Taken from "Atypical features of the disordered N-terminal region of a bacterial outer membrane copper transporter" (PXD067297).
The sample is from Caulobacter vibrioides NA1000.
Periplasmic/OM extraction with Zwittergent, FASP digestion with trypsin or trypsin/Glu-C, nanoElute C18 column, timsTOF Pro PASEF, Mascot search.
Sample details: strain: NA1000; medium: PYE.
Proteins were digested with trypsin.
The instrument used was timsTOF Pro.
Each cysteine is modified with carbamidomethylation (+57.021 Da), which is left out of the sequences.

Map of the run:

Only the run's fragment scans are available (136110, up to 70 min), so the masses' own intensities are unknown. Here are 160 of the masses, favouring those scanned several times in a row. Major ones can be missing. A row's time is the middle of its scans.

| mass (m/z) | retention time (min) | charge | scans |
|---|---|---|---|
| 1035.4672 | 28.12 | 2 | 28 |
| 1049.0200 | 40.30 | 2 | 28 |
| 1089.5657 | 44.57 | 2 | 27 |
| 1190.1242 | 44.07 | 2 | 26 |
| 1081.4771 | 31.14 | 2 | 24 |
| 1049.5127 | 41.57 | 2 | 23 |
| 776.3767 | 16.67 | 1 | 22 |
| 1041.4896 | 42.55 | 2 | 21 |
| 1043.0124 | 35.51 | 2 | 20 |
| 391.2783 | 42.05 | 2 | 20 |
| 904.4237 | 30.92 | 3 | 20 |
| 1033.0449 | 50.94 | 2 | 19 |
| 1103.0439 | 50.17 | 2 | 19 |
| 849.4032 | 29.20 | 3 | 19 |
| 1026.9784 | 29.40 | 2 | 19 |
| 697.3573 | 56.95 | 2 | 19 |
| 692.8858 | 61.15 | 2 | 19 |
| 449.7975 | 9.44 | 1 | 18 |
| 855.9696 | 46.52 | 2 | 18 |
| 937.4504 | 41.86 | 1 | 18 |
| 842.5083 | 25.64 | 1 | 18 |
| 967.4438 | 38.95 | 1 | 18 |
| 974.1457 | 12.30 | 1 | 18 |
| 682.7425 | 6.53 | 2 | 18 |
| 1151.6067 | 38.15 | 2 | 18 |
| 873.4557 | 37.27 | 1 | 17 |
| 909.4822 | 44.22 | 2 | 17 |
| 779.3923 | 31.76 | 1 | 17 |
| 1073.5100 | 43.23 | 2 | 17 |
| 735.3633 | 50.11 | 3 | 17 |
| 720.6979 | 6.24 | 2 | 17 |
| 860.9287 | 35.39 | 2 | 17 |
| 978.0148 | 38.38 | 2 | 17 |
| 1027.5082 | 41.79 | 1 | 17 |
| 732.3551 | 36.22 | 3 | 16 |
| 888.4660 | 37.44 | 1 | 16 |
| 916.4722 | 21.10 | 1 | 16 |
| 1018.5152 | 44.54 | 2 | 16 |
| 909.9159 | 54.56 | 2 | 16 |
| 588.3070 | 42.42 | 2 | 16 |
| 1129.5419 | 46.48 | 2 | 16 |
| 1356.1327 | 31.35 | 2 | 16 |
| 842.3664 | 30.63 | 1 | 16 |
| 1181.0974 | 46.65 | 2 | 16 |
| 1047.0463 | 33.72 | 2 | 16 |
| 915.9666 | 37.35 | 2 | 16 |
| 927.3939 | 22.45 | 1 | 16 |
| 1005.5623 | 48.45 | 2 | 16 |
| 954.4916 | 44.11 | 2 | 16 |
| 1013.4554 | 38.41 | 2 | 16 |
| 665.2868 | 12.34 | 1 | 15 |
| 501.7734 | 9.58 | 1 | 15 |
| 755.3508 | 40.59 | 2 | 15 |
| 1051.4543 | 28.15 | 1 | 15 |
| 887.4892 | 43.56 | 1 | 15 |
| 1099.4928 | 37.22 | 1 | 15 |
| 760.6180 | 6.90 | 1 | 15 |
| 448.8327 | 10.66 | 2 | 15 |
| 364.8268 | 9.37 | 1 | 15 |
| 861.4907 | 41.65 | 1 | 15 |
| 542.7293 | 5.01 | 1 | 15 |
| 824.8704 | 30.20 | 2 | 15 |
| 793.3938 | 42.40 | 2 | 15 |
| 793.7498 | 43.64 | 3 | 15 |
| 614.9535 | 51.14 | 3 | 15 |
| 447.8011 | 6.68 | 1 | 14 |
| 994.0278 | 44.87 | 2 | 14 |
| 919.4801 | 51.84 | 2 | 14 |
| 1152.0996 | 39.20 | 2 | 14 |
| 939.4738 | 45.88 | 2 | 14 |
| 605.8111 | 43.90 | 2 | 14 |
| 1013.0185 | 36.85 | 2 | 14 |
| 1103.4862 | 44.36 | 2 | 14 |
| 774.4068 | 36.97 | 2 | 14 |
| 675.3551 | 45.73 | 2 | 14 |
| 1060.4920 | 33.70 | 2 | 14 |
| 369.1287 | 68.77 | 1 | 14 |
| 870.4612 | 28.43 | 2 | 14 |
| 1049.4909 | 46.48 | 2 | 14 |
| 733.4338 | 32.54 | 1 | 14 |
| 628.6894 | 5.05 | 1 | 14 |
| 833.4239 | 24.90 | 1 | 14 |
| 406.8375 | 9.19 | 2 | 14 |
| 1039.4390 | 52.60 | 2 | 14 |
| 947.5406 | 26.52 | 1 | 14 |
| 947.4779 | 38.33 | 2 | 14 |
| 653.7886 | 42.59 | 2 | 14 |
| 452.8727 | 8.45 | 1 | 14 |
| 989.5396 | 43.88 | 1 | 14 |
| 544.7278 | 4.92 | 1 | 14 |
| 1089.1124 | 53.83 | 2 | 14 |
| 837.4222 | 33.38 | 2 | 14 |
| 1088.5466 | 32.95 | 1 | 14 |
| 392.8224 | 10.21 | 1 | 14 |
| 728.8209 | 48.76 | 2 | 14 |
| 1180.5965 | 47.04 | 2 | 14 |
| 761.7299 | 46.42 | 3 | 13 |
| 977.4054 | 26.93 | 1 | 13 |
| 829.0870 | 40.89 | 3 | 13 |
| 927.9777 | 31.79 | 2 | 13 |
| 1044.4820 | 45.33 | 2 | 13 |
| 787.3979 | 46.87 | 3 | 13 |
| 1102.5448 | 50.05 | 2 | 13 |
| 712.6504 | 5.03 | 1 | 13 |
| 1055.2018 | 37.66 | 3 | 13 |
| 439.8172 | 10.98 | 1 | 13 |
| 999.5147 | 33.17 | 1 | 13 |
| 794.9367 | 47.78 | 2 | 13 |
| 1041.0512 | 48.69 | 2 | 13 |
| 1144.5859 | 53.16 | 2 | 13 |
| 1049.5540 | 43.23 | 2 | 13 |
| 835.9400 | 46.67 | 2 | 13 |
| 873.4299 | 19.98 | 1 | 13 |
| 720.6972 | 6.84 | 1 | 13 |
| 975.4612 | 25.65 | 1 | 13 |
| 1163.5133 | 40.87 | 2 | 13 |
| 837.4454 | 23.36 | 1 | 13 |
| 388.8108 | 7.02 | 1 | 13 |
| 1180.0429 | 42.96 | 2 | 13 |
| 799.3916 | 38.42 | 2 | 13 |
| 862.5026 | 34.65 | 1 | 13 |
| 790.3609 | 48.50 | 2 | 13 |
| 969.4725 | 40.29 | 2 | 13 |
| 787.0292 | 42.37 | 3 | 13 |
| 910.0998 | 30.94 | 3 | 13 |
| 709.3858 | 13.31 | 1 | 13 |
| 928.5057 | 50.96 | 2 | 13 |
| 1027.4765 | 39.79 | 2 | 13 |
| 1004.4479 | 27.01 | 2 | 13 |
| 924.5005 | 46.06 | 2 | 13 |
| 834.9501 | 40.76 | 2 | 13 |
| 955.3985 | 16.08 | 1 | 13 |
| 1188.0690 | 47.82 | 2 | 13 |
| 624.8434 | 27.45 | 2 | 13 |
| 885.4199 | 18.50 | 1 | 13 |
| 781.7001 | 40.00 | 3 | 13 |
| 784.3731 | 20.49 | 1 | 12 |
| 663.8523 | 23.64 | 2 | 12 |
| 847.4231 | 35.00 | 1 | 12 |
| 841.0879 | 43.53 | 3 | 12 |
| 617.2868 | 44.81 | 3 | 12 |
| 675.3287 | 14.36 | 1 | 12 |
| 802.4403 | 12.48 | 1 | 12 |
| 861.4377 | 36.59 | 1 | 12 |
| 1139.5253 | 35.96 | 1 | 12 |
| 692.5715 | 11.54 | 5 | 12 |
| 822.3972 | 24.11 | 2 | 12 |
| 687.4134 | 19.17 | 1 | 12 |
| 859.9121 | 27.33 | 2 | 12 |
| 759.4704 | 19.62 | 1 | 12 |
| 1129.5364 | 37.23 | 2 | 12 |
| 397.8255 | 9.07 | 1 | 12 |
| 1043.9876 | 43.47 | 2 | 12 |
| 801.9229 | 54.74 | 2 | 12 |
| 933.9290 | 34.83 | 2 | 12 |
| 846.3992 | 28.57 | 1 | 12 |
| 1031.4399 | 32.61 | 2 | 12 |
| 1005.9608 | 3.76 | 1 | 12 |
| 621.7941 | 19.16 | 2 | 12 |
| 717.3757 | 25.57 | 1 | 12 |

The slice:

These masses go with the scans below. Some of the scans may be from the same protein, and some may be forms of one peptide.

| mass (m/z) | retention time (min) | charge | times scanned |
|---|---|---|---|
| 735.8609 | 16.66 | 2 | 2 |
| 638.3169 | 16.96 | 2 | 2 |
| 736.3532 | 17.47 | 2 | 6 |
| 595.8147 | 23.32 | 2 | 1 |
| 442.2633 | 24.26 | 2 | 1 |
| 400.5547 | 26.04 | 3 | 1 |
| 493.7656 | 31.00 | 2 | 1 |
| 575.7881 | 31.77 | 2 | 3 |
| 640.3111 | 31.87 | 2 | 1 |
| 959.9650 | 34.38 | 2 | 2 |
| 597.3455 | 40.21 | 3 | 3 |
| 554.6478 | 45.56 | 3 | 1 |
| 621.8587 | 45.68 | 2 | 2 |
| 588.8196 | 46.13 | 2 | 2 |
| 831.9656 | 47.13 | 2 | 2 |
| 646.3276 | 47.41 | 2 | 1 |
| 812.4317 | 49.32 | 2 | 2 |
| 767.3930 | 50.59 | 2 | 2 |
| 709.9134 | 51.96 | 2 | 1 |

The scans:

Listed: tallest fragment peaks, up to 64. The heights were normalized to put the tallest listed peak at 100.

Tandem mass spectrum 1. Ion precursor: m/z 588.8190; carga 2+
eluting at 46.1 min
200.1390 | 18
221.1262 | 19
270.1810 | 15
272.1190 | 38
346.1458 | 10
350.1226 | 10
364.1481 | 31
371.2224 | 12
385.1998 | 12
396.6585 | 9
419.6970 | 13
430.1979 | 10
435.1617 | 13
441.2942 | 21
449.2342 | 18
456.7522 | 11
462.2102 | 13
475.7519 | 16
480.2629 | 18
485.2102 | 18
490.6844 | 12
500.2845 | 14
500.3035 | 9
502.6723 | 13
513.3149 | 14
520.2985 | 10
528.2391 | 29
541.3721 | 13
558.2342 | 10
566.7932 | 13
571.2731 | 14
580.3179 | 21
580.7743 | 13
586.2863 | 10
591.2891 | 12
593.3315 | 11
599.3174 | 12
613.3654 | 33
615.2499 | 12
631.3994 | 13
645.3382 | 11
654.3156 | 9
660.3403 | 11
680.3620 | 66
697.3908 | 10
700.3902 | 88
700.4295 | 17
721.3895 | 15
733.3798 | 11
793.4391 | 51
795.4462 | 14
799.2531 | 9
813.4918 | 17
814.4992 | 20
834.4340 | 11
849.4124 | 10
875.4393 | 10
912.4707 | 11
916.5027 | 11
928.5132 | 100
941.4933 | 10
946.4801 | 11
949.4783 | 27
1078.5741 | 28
Putative peptide: TFDISIPLDR, probability 0.99
Annotated peaks: 221.1262 (a2), 346.1458 (b3-H2O), 364.1481 (b3), 500.2845 (y4), 613.3654 (y5), 700.3902 (y6), 813.4918 (y7), 928.5132 (y8)

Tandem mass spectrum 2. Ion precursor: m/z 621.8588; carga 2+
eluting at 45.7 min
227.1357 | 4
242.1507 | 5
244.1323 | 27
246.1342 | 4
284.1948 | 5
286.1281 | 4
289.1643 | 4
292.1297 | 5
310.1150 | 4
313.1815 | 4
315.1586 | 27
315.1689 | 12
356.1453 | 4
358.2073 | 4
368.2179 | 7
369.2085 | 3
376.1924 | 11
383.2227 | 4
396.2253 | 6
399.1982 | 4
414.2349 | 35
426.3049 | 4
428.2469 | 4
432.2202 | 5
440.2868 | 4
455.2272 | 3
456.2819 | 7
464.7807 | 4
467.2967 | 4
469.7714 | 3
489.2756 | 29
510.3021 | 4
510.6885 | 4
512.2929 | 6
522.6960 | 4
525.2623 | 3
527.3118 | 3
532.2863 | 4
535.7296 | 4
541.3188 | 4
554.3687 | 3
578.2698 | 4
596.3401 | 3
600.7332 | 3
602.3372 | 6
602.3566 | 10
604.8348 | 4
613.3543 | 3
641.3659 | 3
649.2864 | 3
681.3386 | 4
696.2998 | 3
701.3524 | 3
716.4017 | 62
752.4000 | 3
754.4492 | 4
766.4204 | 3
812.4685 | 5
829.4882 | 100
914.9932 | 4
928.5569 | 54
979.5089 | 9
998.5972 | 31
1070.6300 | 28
Putative peptide: AKPSGSLLLSNR, probability 0.30
Annotated peaks: 289.1643 (y2), 369.2085 (b8-NH3++), 376.1924 (y3), 489.2756 (y4), 602.3566 (y5), 613.3543 (p-NH3++), 641.3659 (b7), 754.4492 (b8)

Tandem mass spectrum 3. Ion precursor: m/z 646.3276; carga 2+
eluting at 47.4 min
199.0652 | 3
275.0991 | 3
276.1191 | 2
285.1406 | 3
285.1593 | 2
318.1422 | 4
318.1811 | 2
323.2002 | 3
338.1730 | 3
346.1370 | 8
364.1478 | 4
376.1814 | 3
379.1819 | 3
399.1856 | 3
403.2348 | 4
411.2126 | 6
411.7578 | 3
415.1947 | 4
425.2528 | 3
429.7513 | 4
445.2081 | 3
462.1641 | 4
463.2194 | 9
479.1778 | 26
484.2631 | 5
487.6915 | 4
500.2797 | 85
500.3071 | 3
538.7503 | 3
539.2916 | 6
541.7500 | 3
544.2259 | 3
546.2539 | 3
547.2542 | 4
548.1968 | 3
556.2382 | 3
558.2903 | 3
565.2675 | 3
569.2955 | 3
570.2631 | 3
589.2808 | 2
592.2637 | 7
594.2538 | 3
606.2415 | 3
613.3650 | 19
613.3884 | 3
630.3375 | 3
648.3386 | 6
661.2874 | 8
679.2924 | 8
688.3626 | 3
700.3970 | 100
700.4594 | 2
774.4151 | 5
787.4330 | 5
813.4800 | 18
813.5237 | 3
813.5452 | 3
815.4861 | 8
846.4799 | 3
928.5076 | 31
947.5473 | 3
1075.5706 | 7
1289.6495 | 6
Relative to scan 1, the neutral mass is about 115.02 Da heavier. The peaks in common include scan 1's y4, y5, y6, y7 and y8. Shifted by that mass: that scan's b3 to 479.1778 (b4 here).
Putative peptide: DTFDISIPLDR, probability 0.99
Annotated peaks: 346.1370 (b3-H2O), 364.1478 (b3), 403.2348 (y3), 463.2194 (int(FDIS)), 479.1778 (b4), 500.2797 (y4), 592.2637 (b5), 613.3650 (y5), 661.2874 (b6-H2O), 679.2924 (b6), 700.3970 (y6), 813.4800 (y7), 928.5076 (y8), 1075.5706 (y9)

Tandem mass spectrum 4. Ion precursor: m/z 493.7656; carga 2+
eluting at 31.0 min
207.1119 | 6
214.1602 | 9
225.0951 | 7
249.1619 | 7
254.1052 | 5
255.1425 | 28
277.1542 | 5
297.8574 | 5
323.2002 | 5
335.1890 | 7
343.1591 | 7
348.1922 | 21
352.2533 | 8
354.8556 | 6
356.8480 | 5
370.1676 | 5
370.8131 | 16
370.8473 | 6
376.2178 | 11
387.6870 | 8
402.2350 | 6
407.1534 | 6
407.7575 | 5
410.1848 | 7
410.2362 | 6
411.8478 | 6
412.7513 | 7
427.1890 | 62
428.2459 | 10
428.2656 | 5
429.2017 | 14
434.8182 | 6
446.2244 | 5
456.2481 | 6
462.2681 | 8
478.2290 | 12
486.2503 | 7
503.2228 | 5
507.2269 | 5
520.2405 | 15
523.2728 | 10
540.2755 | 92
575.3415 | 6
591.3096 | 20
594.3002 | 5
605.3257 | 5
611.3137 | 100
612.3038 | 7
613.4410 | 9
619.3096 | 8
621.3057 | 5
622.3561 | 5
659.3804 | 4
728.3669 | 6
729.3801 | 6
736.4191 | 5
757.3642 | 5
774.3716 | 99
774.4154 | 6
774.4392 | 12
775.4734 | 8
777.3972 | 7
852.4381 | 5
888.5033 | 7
Putative peptide: VLYAIGDVH, probability 0.99
Annotated peaks: 255.1425 (y2), 277.1542 (int(LY)), 370.1676 (y3), 376.2178 (b3), 387.6870 (y7++), 427.1890 (y4), 540.2755 (y5), 611.3137 (y6), 774.3716 (y7)

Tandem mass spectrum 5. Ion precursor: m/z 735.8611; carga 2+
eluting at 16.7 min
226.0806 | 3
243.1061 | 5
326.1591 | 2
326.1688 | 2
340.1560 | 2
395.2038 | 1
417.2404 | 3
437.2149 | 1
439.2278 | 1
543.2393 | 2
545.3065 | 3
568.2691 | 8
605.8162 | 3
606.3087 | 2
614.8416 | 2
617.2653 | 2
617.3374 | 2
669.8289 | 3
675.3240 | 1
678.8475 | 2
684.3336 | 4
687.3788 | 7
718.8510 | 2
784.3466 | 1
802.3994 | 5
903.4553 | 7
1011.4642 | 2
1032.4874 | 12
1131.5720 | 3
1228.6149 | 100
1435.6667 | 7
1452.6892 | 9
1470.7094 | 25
Putative peptide: NQPVETDAAQQAAK, probability 0.99
Annotated peaks: 226.0806 (b2-NH3), 243.1061 (b2), 326.1688 (int(PVE)), 340.1560 (b3), 417.2404 (y4), 439.2278 (b4), 545.3065 (y5), 568.2691 (b5), 605.8162 (y12-H2O++), 606.3087 (y12-NH3++), 669.8289 (y13-H2O++), 678.8475 (y13++), 687.3788 (y7), 784.3466 (b7), 802.3994 (y8), 903.4553 (y9), 1032.4874 (y10), 1131.5720 (y11), 1228.6149 (y12), 1470.7094 (p)

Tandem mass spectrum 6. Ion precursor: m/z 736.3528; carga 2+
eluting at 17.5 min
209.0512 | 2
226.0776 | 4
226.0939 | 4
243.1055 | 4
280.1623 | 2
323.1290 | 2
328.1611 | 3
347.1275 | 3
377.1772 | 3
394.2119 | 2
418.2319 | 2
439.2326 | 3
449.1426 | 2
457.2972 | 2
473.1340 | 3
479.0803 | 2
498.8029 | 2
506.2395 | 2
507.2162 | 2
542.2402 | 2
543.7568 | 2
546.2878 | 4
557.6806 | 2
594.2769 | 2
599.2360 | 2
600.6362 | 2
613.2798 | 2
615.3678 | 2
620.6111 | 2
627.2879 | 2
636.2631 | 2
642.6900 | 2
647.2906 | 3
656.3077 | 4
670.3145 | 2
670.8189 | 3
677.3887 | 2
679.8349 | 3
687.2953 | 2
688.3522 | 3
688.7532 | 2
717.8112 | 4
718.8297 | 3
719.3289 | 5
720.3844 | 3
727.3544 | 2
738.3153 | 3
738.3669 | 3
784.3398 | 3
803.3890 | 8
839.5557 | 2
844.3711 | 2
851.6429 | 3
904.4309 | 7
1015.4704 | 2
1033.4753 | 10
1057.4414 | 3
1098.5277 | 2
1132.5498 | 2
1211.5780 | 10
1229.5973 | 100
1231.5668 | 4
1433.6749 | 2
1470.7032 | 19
Relative to scan 5, this peptide measures about 0.98 Da heavier. Shared peaks include that scan's b2, b4 and b7. Shifted by that mass: scan 5's y4 to 418.2319, y5 to 546.2878, y7 to 688.3522, y8 to 803.3890, y9 to 904.4309.
Putative peptide: NQPVETDAAQQ[Deamidated]AAK, probability 0.80 or NQPVETDAAQ[Deamidated]QAAK, probability 0.15
Same sequence; the site is what is uncertain.
Annotated peaks under the best match: 243.1055 (b2), 323.1290 (b3-NH3), 418.2319 (y4), 439.2326 (b4), 542.2402 (int(PVETD)), 546.2878 (y5), 613.2798 (int(PVETDA)), 670.8189 (y13-NH3++), 688.3522 (y7), 727.3544 (p-H2O++), 784.3398 (b7), 803.3890 (y8), 904.4309 (y9), 1015.4704 (y10-H2O), 1033.4753 (y10), 1132.5498 (y11), 1211.5780 (y12-H2O), 1229.5973 (y12)

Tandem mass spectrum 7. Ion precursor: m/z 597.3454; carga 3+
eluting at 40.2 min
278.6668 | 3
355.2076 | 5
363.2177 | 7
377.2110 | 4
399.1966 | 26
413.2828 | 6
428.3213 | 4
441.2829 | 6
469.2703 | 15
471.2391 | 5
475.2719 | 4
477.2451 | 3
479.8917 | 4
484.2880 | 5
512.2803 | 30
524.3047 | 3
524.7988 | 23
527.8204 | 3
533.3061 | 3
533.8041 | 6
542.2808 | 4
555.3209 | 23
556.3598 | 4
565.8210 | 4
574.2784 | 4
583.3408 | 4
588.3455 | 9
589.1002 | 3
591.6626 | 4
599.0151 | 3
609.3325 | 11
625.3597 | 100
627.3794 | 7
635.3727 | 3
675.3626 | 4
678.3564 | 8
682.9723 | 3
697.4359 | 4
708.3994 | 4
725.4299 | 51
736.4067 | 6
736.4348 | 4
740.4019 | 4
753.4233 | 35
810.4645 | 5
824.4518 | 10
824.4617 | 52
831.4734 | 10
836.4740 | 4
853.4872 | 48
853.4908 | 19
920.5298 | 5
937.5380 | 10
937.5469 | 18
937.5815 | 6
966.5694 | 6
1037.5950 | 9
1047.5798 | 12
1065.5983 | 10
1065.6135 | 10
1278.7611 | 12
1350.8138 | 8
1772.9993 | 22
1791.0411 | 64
Putative peptide: KGAALNAVQIAQLLHDK, probability 0.99
Annotated peaks: 363.2177 (b8++), 377.2110 (y6++), 399.1966 (y3), 413.2828 (a5), 441.2829 (b5), 469.2703 (y8++), 475.2719 (b10-NH3++), 512.2803 (y4), 524.3047 (y9-H2O++), 524.7988 (y9-NH3++), 533.3061 (y9++), 555.3209 (b6), 583.3408 (b12++), 591.6626 (p-NH3+++), 609.3325 (b7-NH3), 625.3597 (y5), 697.4359 (a8), 708.3994 (b8-NH3), 725.4299 (b8), 736.4067 (y6-NH3), 753.4233 (y6), 824.4617 (y7), 831.4734 (y16++), 836.4740 (b9-NH3), 853.4908 (b9), 920.5298 (y8-NH3), 937.5469 (y8), 966.5694 (b10), 1037.5950 (b11), 1047.5798 (y9-H2O), 1065.5983 (y9), 1278.7611 (b13)

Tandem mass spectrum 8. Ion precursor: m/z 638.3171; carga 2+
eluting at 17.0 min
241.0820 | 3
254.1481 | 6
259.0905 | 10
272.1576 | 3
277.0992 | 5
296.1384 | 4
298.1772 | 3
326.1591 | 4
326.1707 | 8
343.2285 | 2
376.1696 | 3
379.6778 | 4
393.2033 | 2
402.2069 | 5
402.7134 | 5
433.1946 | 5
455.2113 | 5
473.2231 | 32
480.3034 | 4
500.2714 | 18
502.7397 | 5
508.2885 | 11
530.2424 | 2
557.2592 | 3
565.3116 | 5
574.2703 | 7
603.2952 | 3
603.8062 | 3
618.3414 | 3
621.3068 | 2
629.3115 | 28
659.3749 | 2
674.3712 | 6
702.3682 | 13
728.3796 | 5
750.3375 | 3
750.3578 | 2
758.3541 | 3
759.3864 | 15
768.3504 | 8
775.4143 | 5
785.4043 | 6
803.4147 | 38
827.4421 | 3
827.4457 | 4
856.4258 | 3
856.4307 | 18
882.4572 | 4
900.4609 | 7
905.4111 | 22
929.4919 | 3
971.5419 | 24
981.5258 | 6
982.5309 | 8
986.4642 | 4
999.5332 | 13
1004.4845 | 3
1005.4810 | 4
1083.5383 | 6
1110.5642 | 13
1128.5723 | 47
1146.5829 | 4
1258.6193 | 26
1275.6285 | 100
Putative peptide: ATVVHGHTPVEE, probability 0.99
Annotated peaks: 254.1481 (b3-H2O), 259.0905 (y2-H2O), 272.1576 (b3), 277.0992 (y2), 298.1772 (int(TPV)), 326.1707 (int(PVE)), 376.1696 (y3), 393.2033 (b8-H2O++), 402.2069 (b8++), 433.1946 (int(HGHT)), 455.2113 (y4-H2O), 473.2231 (y4), 500.2714 (b10++), 502.7397 (y9++), 508.2885 (b5), 565.3116 (b6), 574.2703 (y5), 629.3115 (p-H2O++), 674.3712 (a7), 702.3682 (b7), 750.3375 (y7-H2O), 768.3504 (y7), 775.4143 (a8), 785.4043 (b8-H2O), 803.4147 (b8), 882.4572 (b9-H2O), 900.4609 (b9), 905.4111 (y8), 971.5419 (a10), 981.5258 (b10-H2O), 986.4642 (y9-H2O), 999.5332 (b10), 1004.4845 (y9), 1005.4810 (y9 13C), 1110.5642 (b11-H2O), 1128.5723 (b11), 1275.6285 (p)

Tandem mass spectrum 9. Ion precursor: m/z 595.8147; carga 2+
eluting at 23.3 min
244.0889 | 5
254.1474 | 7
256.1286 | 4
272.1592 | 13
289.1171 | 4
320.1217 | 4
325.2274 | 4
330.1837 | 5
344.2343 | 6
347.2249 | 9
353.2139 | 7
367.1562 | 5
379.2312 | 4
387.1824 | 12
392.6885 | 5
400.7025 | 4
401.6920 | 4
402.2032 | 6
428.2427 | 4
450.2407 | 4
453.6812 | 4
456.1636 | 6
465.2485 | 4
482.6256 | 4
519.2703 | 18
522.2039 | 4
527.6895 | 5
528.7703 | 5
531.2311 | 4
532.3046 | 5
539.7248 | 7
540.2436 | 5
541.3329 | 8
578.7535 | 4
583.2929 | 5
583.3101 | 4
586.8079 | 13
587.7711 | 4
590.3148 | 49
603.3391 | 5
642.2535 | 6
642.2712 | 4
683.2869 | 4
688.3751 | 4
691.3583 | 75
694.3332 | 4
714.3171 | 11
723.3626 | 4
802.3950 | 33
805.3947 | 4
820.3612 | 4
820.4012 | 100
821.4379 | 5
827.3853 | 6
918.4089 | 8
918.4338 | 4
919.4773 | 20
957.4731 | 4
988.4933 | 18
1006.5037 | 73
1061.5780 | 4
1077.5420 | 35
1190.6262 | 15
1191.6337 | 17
Putative peptide: LASVETAGDLSK, probability 0.99
Annotated peaks: 254.1474 (b3-H2O), 272.1592 (b3), 347.2249 (y3), 353.2139 (b4-H2O), 387.1824 (int(ASVE)), 519.2703 (y5), 583.3101 (b6-H2O), 586.8079 (p-H2O++), 590.3148 (y6), 691.3583 (y7), 802.3950 (y8-H2O), 820.4012 (y8), 919.4773 (y9), 957.4731 (b10), 988.4933 (y10-H2O), 1006.5037 (y10), 1077.5420 (y11), 1190.6262 (p), 1191.6337 (p 13C)

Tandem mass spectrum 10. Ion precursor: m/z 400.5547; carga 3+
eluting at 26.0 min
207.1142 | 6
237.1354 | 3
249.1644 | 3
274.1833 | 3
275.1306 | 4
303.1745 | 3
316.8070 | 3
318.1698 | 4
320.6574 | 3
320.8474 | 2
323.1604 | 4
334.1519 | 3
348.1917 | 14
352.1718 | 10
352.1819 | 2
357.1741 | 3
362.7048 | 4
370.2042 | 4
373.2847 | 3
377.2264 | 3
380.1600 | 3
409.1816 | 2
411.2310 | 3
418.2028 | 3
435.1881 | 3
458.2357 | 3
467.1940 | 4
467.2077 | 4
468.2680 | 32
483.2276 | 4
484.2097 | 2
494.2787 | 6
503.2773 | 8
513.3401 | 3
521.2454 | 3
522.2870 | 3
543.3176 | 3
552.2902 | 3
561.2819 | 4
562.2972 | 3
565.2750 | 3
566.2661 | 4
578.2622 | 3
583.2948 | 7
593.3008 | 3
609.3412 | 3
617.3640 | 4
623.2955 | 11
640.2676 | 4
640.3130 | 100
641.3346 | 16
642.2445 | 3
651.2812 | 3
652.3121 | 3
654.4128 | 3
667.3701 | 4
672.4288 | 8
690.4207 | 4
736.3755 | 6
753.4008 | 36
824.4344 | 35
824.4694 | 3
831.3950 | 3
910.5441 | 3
Compared with scan 4, this peptide measures about 213.13 Da heavier. Moved by the same mass: scan 4's y2 to 468.2680 (y4 here), y3 to 583.2948 (y5 here), y4 to 640.3130 (y6 here), y5 to 753.4008 (y7 here), y6 to 824.4344 (y8 here).
Putative peptide: VLYAIGDVHGR, probability 0.99
Annotated peaks: 237.1354 (int(VH)), 320.6574 (y6++), 348.1917 (int(LYA)), 352.1718 (y3-NH3), 357.1741 (int(AIGD)), 409.1816 (int(GDVH)), 468.2680 (y4), 565.2750 (y5-H2O), 566.2661 (y5-NH3), 583.2948 (y5), 617.3640 (b6), 623.2955 (y6-NH3), 640.3130 (y6), 736.3755 (y7-NH3), 753.4008 (y7), 824.4344 (y8)

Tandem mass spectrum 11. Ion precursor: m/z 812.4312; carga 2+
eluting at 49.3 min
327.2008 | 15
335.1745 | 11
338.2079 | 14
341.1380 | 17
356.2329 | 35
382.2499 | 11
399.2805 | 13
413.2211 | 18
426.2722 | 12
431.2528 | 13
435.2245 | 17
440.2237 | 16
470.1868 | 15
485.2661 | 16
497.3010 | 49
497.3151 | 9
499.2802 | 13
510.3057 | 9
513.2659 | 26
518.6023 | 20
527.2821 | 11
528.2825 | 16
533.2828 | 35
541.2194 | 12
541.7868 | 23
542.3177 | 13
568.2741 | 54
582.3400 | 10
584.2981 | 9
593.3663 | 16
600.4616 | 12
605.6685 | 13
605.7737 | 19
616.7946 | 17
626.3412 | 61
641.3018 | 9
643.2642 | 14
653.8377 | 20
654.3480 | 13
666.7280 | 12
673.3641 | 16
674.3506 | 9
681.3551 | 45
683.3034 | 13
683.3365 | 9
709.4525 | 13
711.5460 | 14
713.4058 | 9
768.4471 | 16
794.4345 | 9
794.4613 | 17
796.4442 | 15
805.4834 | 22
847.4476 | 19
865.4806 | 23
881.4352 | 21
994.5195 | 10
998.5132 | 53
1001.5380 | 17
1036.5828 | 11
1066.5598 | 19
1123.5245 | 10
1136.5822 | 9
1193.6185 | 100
Putative peptide: AVLAAAEPGDAVQILAD, probability 0.45
Annotated peaks: 327.2008 (int(LAAA)), 426.2722 (b5), 431.2528 (y4), 497.3151 (b6), 568.2741 (int(PGDAVQ)), 626.3412 (b7), 998.5132 (y10), 1193.6185 (b13)

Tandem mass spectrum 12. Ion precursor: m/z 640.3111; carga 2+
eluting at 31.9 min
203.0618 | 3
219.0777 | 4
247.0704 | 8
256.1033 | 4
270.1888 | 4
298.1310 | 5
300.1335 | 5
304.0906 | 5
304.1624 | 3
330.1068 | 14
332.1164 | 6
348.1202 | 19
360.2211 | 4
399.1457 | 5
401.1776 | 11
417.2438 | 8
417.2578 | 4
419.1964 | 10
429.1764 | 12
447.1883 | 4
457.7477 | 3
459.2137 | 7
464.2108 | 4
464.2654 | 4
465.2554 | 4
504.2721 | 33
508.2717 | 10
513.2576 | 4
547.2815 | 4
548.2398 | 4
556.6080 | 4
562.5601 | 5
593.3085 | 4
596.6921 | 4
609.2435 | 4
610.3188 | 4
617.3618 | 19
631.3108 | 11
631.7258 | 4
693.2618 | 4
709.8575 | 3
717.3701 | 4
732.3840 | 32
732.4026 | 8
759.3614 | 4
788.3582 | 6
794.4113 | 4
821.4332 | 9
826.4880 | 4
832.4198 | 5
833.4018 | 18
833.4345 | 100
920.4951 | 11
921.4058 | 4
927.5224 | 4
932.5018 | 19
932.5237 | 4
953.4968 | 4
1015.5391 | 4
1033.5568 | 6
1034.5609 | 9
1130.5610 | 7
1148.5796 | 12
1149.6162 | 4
Putative peptide: MDTVTDLSLRE, probability 0.99
Annotated peaks: 219.0777 (a2), 247.0704 (b2), 304.1624 (y2), 330.1068 (b3-H2O), 348.1202 (b3), 417.2438 (y3), 419.1964 (a4), 429.1764 (b4-H2O), 447.1883 (b4), 457.7477 (y8-H2O++), 504.2721 (y4), 508.2717 (y9-H2O++), 548.2398 (b5), 617.3618 (y5), 631.3108 (p-H2O++), 732.3840 (y6), 833.4345 (y7), 932.5018 (y8), 1015.5391 (y9-H2O), 1033.5568 (y9), 1130.5610 (y10-H2O), 1148.5796 (y10)

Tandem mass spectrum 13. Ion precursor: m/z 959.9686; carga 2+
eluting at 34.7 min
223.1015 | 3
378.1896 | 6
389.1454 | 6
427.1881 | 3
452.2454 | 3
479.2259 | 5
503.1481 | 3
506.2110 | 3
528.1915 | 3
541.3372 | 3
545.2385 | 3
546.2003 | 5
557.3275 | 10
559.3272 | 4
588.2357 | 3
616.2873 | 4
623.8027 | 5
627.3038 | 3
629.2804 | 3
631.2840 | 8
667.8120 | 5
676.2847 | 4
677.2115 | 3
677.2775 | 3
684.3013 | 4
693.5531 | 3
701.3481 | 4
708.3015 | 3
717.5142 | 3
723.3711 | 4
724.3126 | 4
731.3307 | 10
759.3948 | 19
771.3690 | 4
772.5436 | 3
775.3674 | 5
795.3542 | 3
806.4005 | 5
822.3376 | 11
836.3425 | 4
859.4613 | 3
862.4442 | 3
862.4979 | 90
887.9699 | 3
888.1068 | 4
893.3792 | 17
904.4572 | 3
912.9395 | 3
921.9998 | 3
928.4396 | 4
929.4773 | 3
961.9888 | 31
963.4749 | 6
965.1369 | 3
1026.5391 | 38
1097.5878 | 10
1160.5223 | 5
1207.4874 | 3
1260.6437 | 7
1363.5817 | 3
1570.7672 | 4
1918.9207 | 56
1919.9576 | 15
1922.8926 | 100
Putative peptide: AAGADCLYAPAVSDPAEIK, probability 0.85
Annotated peaks: 389.1454 (int(DCL)), 528.1915 (b6-H2O), 546.2003 (b6), 557.3275 (y5), 759.3948 (y7), 822.3376 (b8), 893.3792 (b9), 929.4773 (y9), 1026.5391 (y10), 1097.5878 (y11), 1160.5223 (b12), 1260.6437 (y12), 1918.9207 (p)

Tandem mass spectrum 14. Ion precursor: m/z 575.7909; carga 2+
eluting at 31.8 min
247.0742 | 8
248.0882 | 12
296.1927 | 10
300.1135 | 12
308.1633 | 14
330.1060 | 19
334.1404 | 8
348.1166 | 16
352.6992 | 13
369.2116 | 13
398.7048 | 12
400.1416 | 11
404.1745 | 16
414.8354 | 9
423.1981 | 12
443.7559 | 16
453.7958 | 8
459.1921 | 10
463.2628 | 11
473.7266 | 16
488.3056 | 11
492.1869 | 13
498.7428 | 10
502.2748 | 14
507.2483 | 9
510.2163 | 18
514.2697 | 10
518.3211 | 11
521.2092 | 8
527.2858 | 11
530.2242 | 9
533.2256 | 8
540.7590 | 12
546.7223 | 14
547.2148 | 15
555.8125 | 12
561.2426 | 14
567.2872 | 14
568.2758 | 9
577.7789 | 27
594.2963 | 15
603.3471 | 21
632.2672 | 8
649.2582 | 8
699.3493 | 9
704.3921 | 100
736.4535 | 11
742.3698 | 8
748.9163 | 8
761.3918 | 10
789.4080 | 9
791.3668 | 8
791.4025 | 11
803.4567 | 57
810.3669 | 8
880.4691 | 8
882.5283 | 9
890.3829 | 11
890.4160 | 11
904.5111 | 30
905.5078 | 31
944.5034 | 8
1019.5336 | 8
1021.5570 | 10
Compared with scan 12, the neutral mass is about 129.04 Da lighter. The peaks in common include scan 12's b2 and b3. Shifted by that mass: that scan's y6 to 603.3471 (y5 here), y7 to 704.3921 (y6 here), y8 to 803.4567 (y7 here), y9 to 904.5111 (y8 here), y10 to 1019.5336 (y9 here).
Putative peptide: MDTVTDLSLR, probability 0.99
Annotated peaks: 247.0742 (b2), 330.1060 (b3-H2O), 348.1166 (b3), 352.6992 (y6++), 443.7559 (y8-H2O++), 530.2242 (b5-H2O), 567.2872 (p-NH3++), 603.3471 (y5), 704.3921 (y6), 803.4567 (y7), 904.5111 (y8), 905.5078 (y8 13C), 1019.5336 (y9)

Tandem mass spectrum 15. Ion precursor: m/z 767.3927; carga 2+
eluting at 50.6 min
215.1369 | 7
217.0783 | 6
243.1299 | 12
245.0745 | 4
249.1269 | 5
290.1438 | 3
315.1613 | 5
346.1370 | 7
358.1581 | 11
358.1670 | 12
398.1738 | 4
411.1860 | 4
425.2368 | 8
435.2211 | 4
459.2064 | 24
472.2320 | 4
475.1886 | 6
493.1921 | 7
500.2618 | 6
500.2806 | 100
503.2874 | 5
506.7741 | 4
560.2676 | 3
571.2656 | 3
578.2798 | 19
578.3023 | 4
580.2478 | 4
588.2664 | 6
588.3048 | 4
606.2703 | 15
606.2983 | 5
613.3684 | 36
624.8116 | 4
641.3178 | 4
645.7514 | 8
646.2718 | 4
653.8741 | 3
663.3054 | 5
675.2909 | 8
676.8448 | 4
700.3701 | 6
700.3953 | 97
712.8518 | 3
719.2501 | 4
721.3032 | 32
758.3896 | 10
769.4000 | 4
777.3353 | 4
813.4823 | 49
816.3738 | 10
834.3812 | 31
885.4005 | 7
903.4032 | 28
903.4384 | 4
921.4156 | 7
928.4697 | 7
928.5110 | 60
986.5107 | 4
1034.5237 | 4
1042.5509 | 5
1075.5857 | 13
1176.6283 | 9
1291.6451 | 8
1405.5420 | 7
Compared with scan 3, this peptide measures about 242.13 Da heavier. Shared peaks include that scan's y4, y5, y6, y7, y8 and y9. Shifted by that mass: that scan's b3 to 606.2703 (b5 here), b4 to 721.3032 (b6 here), b5 to 834.3812 (b7 here), b6 to 921.4156 (b8 here).
Putative peptide: LEDTFDISIPLDR, probability 0.99
Annotated peaks: 215.1369 (a2), 243.1299 (b2), 245.0745 (int(ED)), 290.1438 (y2), 358.1581 (b3), 459.2064 (b4), 493.1921 (int(EDTF)), 500.2806 (y4), 578.2798 (a5), 588.2664 (b5-H2O), 606.2703 (b5), 613.3684 (y5), 700.3953 (y6), 721.3032 (b6), 758.3896 (p-H2O++), 813.4823 (y7), 816.3738 (b7-H2O), 834.3812 (b7), 903.4032 (b8-H2O), 921.4156 (b8), 928.5110 (y8), 1075.5857 (y9), 1176.6283 (y10), 1291.6451 (y11)

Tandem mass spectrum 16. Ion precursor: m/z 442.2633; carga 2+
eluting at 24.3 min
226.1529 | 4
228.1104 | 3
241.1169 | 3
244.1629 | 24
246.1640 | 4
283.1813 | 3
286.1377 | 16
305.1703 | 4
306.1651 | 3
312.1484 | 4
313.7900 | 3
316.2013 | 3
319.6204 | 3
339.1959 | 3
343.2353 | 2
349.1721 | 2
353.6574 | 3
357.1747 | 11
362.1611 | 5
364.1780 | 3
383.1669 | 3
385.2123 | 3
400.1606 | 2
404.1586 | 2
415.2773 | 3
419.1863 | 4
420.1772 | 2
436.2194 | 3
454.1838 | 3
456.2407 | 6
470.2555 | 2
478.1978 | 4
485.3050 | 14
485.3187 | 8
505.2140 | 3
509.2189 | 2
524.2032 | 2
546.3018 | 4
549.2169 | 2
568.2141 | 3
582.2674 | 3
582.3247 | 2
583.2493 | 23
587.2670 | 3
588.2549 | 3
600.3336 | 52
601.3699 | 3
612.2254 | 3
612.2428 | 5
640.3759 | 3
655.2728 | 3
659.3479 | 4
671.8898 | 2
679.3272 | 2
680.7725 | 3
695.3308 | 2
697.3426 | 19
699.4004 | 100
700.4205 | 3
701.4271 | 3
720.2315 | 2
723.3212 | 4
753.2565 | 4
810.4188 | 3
Putative peptide: AIVDAVAPK, probability 0.85 or ALVDAVAPK, probability 0.10
I/L variants: identical fragment masses.
Annotated peaks under the best match: 226.1529 (y2-H2O), 244.1629 (y2), 286.1377 (int(VDA)), 357.1747 (int(DAVA)), 470.2555 (b5), 485.3050 (y5), 582.3247 (y6-H2O), 600.3336 (y6), 640.3759 (b7), 699.4004 (y7)

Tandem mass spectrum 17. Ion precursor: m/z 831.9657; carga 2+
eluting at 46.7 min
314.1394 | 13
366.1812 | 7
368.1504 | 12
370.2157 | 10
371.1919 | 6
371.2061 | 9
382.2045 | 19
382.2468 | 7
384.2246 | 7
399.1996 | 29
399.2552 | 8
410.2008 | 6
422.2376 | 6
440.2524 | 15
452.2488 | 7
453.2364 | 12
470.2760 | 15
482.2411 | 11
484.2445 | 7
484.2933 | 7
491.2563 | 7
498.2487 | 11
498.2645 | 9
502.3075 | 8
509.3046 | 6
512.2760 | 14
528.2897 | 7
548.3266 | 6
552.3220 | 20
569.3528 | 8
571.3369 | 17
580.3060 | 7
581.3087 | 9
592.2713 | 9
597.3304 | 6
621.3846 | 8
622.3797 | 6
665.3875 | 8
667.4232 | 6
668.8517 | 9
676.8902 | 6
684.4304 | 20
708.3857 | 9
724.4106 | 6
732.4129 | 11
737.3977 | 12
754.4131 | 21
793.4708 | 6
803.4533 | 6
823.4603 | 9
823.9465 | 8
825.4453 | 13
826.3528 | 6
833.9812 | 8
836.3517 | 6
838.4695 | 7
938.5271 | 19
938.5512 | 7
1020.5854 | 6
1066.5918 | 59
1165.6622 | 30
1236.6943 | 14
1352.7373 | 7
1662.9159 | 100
Putative peptide: GAALNAVQIAQ[Deamidated]LLHDK, probability 0.95
Annotated peaks: 399.1996 (y3), 410.2008 (b5-NH3), 498.2645 (b6), 512.2760 (y4), 580.3060 (b7-NH3), 597.3304 (b7), 732.4129 (y13++), 754.4131 (y6), 803.4533 (y15++), 823.4603 (p-NH3++), 825.4453 (y7), 838.4695 (b9), 938.5271 (y8), 1066.5918 (y9), 1165.6622 (y10), 1236.6943 (y11), 1662.9159 (p)

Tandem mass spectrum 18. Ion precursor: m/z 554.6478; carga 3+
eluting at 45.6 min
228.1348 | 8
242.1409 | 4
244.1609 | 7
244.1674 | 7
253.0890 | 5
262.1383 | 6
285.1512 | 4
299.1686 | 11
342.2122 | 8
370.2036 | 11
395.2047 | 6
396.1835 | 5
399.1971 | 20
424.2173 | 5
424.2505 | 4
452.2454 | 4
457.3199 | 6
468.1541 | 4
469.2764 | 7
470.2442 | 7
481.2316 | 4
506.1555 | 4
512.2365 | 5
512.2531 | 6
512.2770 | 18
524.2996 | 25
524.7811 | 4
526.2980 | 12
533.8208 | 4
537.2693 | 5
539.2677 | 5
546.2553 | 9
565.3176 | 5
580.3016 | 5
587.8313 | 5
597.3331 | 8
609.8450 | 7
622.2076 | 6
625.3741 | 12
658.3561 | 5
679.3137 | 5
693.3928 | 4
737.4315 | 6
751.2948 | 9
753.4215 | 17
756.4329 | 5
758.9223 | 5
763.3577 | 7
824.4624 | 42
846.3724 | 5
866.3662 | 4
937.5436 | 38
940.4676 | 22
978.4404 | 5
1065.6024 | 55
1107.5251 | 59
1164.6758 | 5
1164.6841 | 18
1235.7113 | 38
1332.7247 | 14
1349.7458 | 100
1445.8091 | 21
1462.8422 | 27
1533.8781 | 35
Against scan 17, the neutral mass is about 1.00 Da lighter. The peaks in common include that scan's b7, y3 and y4. Moved by the same mass: scan 17's y6 to 753.4215, y7 to 824.4624, y8 to 937.5436, y9 to 1065.6024, y10 to 1164.6758.
Putative peptide: GAALNAVQIAQLLHDK, probability 0.99
Annotated peaks: 228.1348 (int(LN)), 262.1383 (y2), 299.1686 (int(ALN)), 399.1971 (y3), 469.2764 (y8++), 481.2316 (b6-NH3), 512.2770 (y4), 524.2996 (y9-H2O++), 580.3016 (b7-NH3), 597.3331 (b7), 609.8450 (y11-NH3++), 625.3741 (y5), 753.4215 (y6), 758.9223 (y14-NH3++), 824.4624 (y7), 937.5436 (y8), 1065.6024 (y9), 1164.6758 (y10), 1235.7113 (y11), 1332.7247 (y12-NH3), 1349.7458 (y12), 1445.8091 (y13-NH3), 1462.8422 (y13), 1533.8781 (y14)

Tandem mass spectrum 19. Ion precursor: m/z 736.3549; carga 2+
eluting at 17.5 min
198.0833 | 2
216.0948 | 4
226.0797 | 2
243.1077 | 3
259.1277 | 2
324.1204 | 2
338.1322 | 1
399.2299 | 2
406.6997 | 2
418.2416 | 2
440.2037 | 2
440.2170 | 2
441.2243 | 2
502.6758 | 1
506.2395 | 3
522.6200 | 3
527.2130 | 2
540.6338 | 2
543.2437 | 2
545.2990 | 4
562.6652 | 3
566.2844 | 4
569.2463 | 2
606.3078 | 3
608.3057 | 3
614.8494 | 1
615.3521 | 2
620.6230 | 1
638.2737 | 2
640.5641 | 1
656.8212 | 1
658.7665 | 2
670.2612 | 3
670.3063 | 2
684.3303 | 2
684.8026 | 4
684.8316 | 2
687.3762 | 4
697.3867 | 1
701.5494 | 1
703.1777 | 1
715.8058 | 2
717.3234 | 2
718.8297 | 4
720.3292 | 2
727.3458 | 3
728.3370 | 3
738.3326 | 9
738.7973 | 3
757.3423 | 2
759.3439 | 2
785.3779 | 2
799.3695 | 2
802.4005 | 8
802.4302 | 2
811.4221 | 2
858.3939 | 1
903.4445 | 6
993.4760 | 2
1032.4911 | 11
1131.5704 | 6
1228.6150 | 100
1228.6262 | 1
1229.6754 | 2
Compared with scan 5, this peptide measures about 0.99 Da heavier. Shared peaks include that scan's y5, y7, y8, y9, y10, y11 and y12. Shifted by that mass: that scan's b4 to 440.2170, b5 to 569.2463.
Putative peptide: NQ[Deamidated]PVETDAAQQAAK, probability 0.50 or N[Deamidated]QPVETDAAQQAAK, probability 0.45
Same sequence; the site is what is uncertain.
Annotated peaks under the best match: 216.0948 (a2), 226.0797 (b2-H2O), 324.1204 (b3-NH3), 440.2170 (b4), 545.2990 (y5), 566.2844 (y11++), 569.2463 (b5), 606.3078 (y12-NH3++), 670.3063 (b6), 687.3762 (y7), 727.3458 (p-H2O++), 785.3779 (y8-NH3), 802.4005 (y8), 903.4445 (y9), 1032.4911 (y10), 1131.5704 (y11), 1228.6150 (y12)

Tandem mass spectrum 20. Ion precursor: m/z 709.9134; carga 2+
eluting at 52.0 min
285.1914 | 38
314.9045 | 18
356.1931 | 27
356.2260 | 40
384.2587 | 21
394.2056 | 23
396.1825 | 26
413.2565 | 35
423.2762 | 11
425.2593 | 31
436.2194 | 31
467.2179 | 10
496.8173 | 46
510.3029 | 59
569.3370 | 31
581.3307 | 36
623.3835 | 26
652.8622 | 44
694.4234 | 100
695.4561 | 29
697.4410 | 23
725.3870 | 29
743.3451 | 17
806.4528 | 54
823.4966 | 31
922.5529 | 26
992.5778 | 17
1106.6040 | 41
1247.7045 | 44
Compared with scan 17, this peptide measures about 244.10 Da lighter. Shifted by that mass: that scan's y6 to 510.3029 (y4 here), y7 to 581.3307 (y5 here), y8 to 694.4234 (y6 here), y11 to 992.5778 (y9 here).
Putative peptide: GAALNAVQIAQLLH, probability 0.70
Annotated peaks: 510.3029 (y4), 581.3307 (y5), 694.4234 (y6), 725.3870 (b8), 992.5778 (y9), 1106.6040 (y10)

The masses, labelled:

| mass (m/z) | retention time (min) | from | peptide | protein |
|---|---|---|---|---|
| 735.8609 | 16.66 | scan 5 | NQPVETDAAQQAAK | Uncharacterized protein (A0A0H3CCG4) |
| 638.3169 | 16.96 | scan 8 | ATVVHGHTPVEE | Metallophosphatase family protein (A0A0H3C3X6) |
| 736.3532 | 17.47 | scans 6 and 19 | NQPVETDAAQQ[Deamidated]AAK (site uncertain) | Uncharacterized protein (A0A0H3CCG4) |
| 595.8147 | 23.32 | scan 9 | LASVETAGDLSK | CCNA_01221 |
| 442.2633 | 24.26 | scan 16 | AIVDAVAPK | PEP phosphonomutase related enzyme (A0A0H3CAU0) |
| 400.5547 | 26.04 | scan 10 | VLYAIGDVHGR | Metallophosphatase family protein (A0A0H3C3X6) |
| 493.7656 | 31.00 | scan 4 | VLYAIGDVH | Metallophosphatase family protein (A0A0H3C3X6) |
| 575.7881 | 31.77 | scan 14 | MDTVTDLSLR | CCNA_01221 |
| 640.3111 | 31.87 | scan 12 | MDTVTDLSLRE | CCNA_01221 |
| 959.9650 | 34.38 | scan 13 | AAGADCLYAPAVSDPAEIK | PEP phosphonomutase related enzyme (A0A0H3CAU0) |
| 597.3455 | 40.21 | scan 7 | KGAALNAVQIAQLLHDK | asd |
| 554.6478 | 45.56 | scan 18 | GAALNAVQIAQLLHDK | asd |
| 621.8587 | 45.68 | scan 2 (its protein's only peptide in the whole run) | AKPSGSLLLSNR (only a guess) | TonB-dependent receptor (A0A290MRI3), if the peptide is right (rests on one peptide) |
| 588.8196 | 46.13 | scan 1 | TFDISIPLDR | CCNA_01221 |
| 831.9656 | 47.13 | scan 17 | GAALNAVQIAQ[Deamidated]LLHDK | asd |
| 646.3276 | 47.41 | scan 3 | DTFDISIPLDR | CCNA_01221 |
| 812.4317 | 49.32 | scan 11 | AVLAAAEPGDAVQILAD (only a guess) | ldtX, if the peptide is right |
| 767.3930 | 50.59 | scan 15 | LEDTFDISIPLDR | CCNA_01221 |
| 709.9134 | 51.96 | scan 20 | GAALNAVQIAQLLH (uncertain) | asd, if the peptide is right |

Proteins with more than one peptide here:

- Scans 1, 3, 9, 12, 14 and 15: 6 peptides of Probable acyl carrier protein CCNA_01221 (CCNA_01221, A0A0H3C7L7). These scans cover residues 4-14 and 53-77 of its 86 residues.
- Scans 4, 8 and 10: 3 peptides of Metallophosphatase family protein (CCNA_00167, A0A0H3C3X6). These scans cover residues 29-39 and 217-228 of its 269 residues.
- Scans 7, 17 and 18: 2 peptides of Aspartate-semialdehyde dehydrogenase (asd, A0A0H3C356). These scans cover residues 317-333 of its 342 residues. Scan 20 may belong here too.
- Scans 13 and 16: 2 peptides of PEP phosphonomutase related enzyme (CCNA_01980, A0A0H3CAU0). These scans cover residues 173-200 of its 255 residues.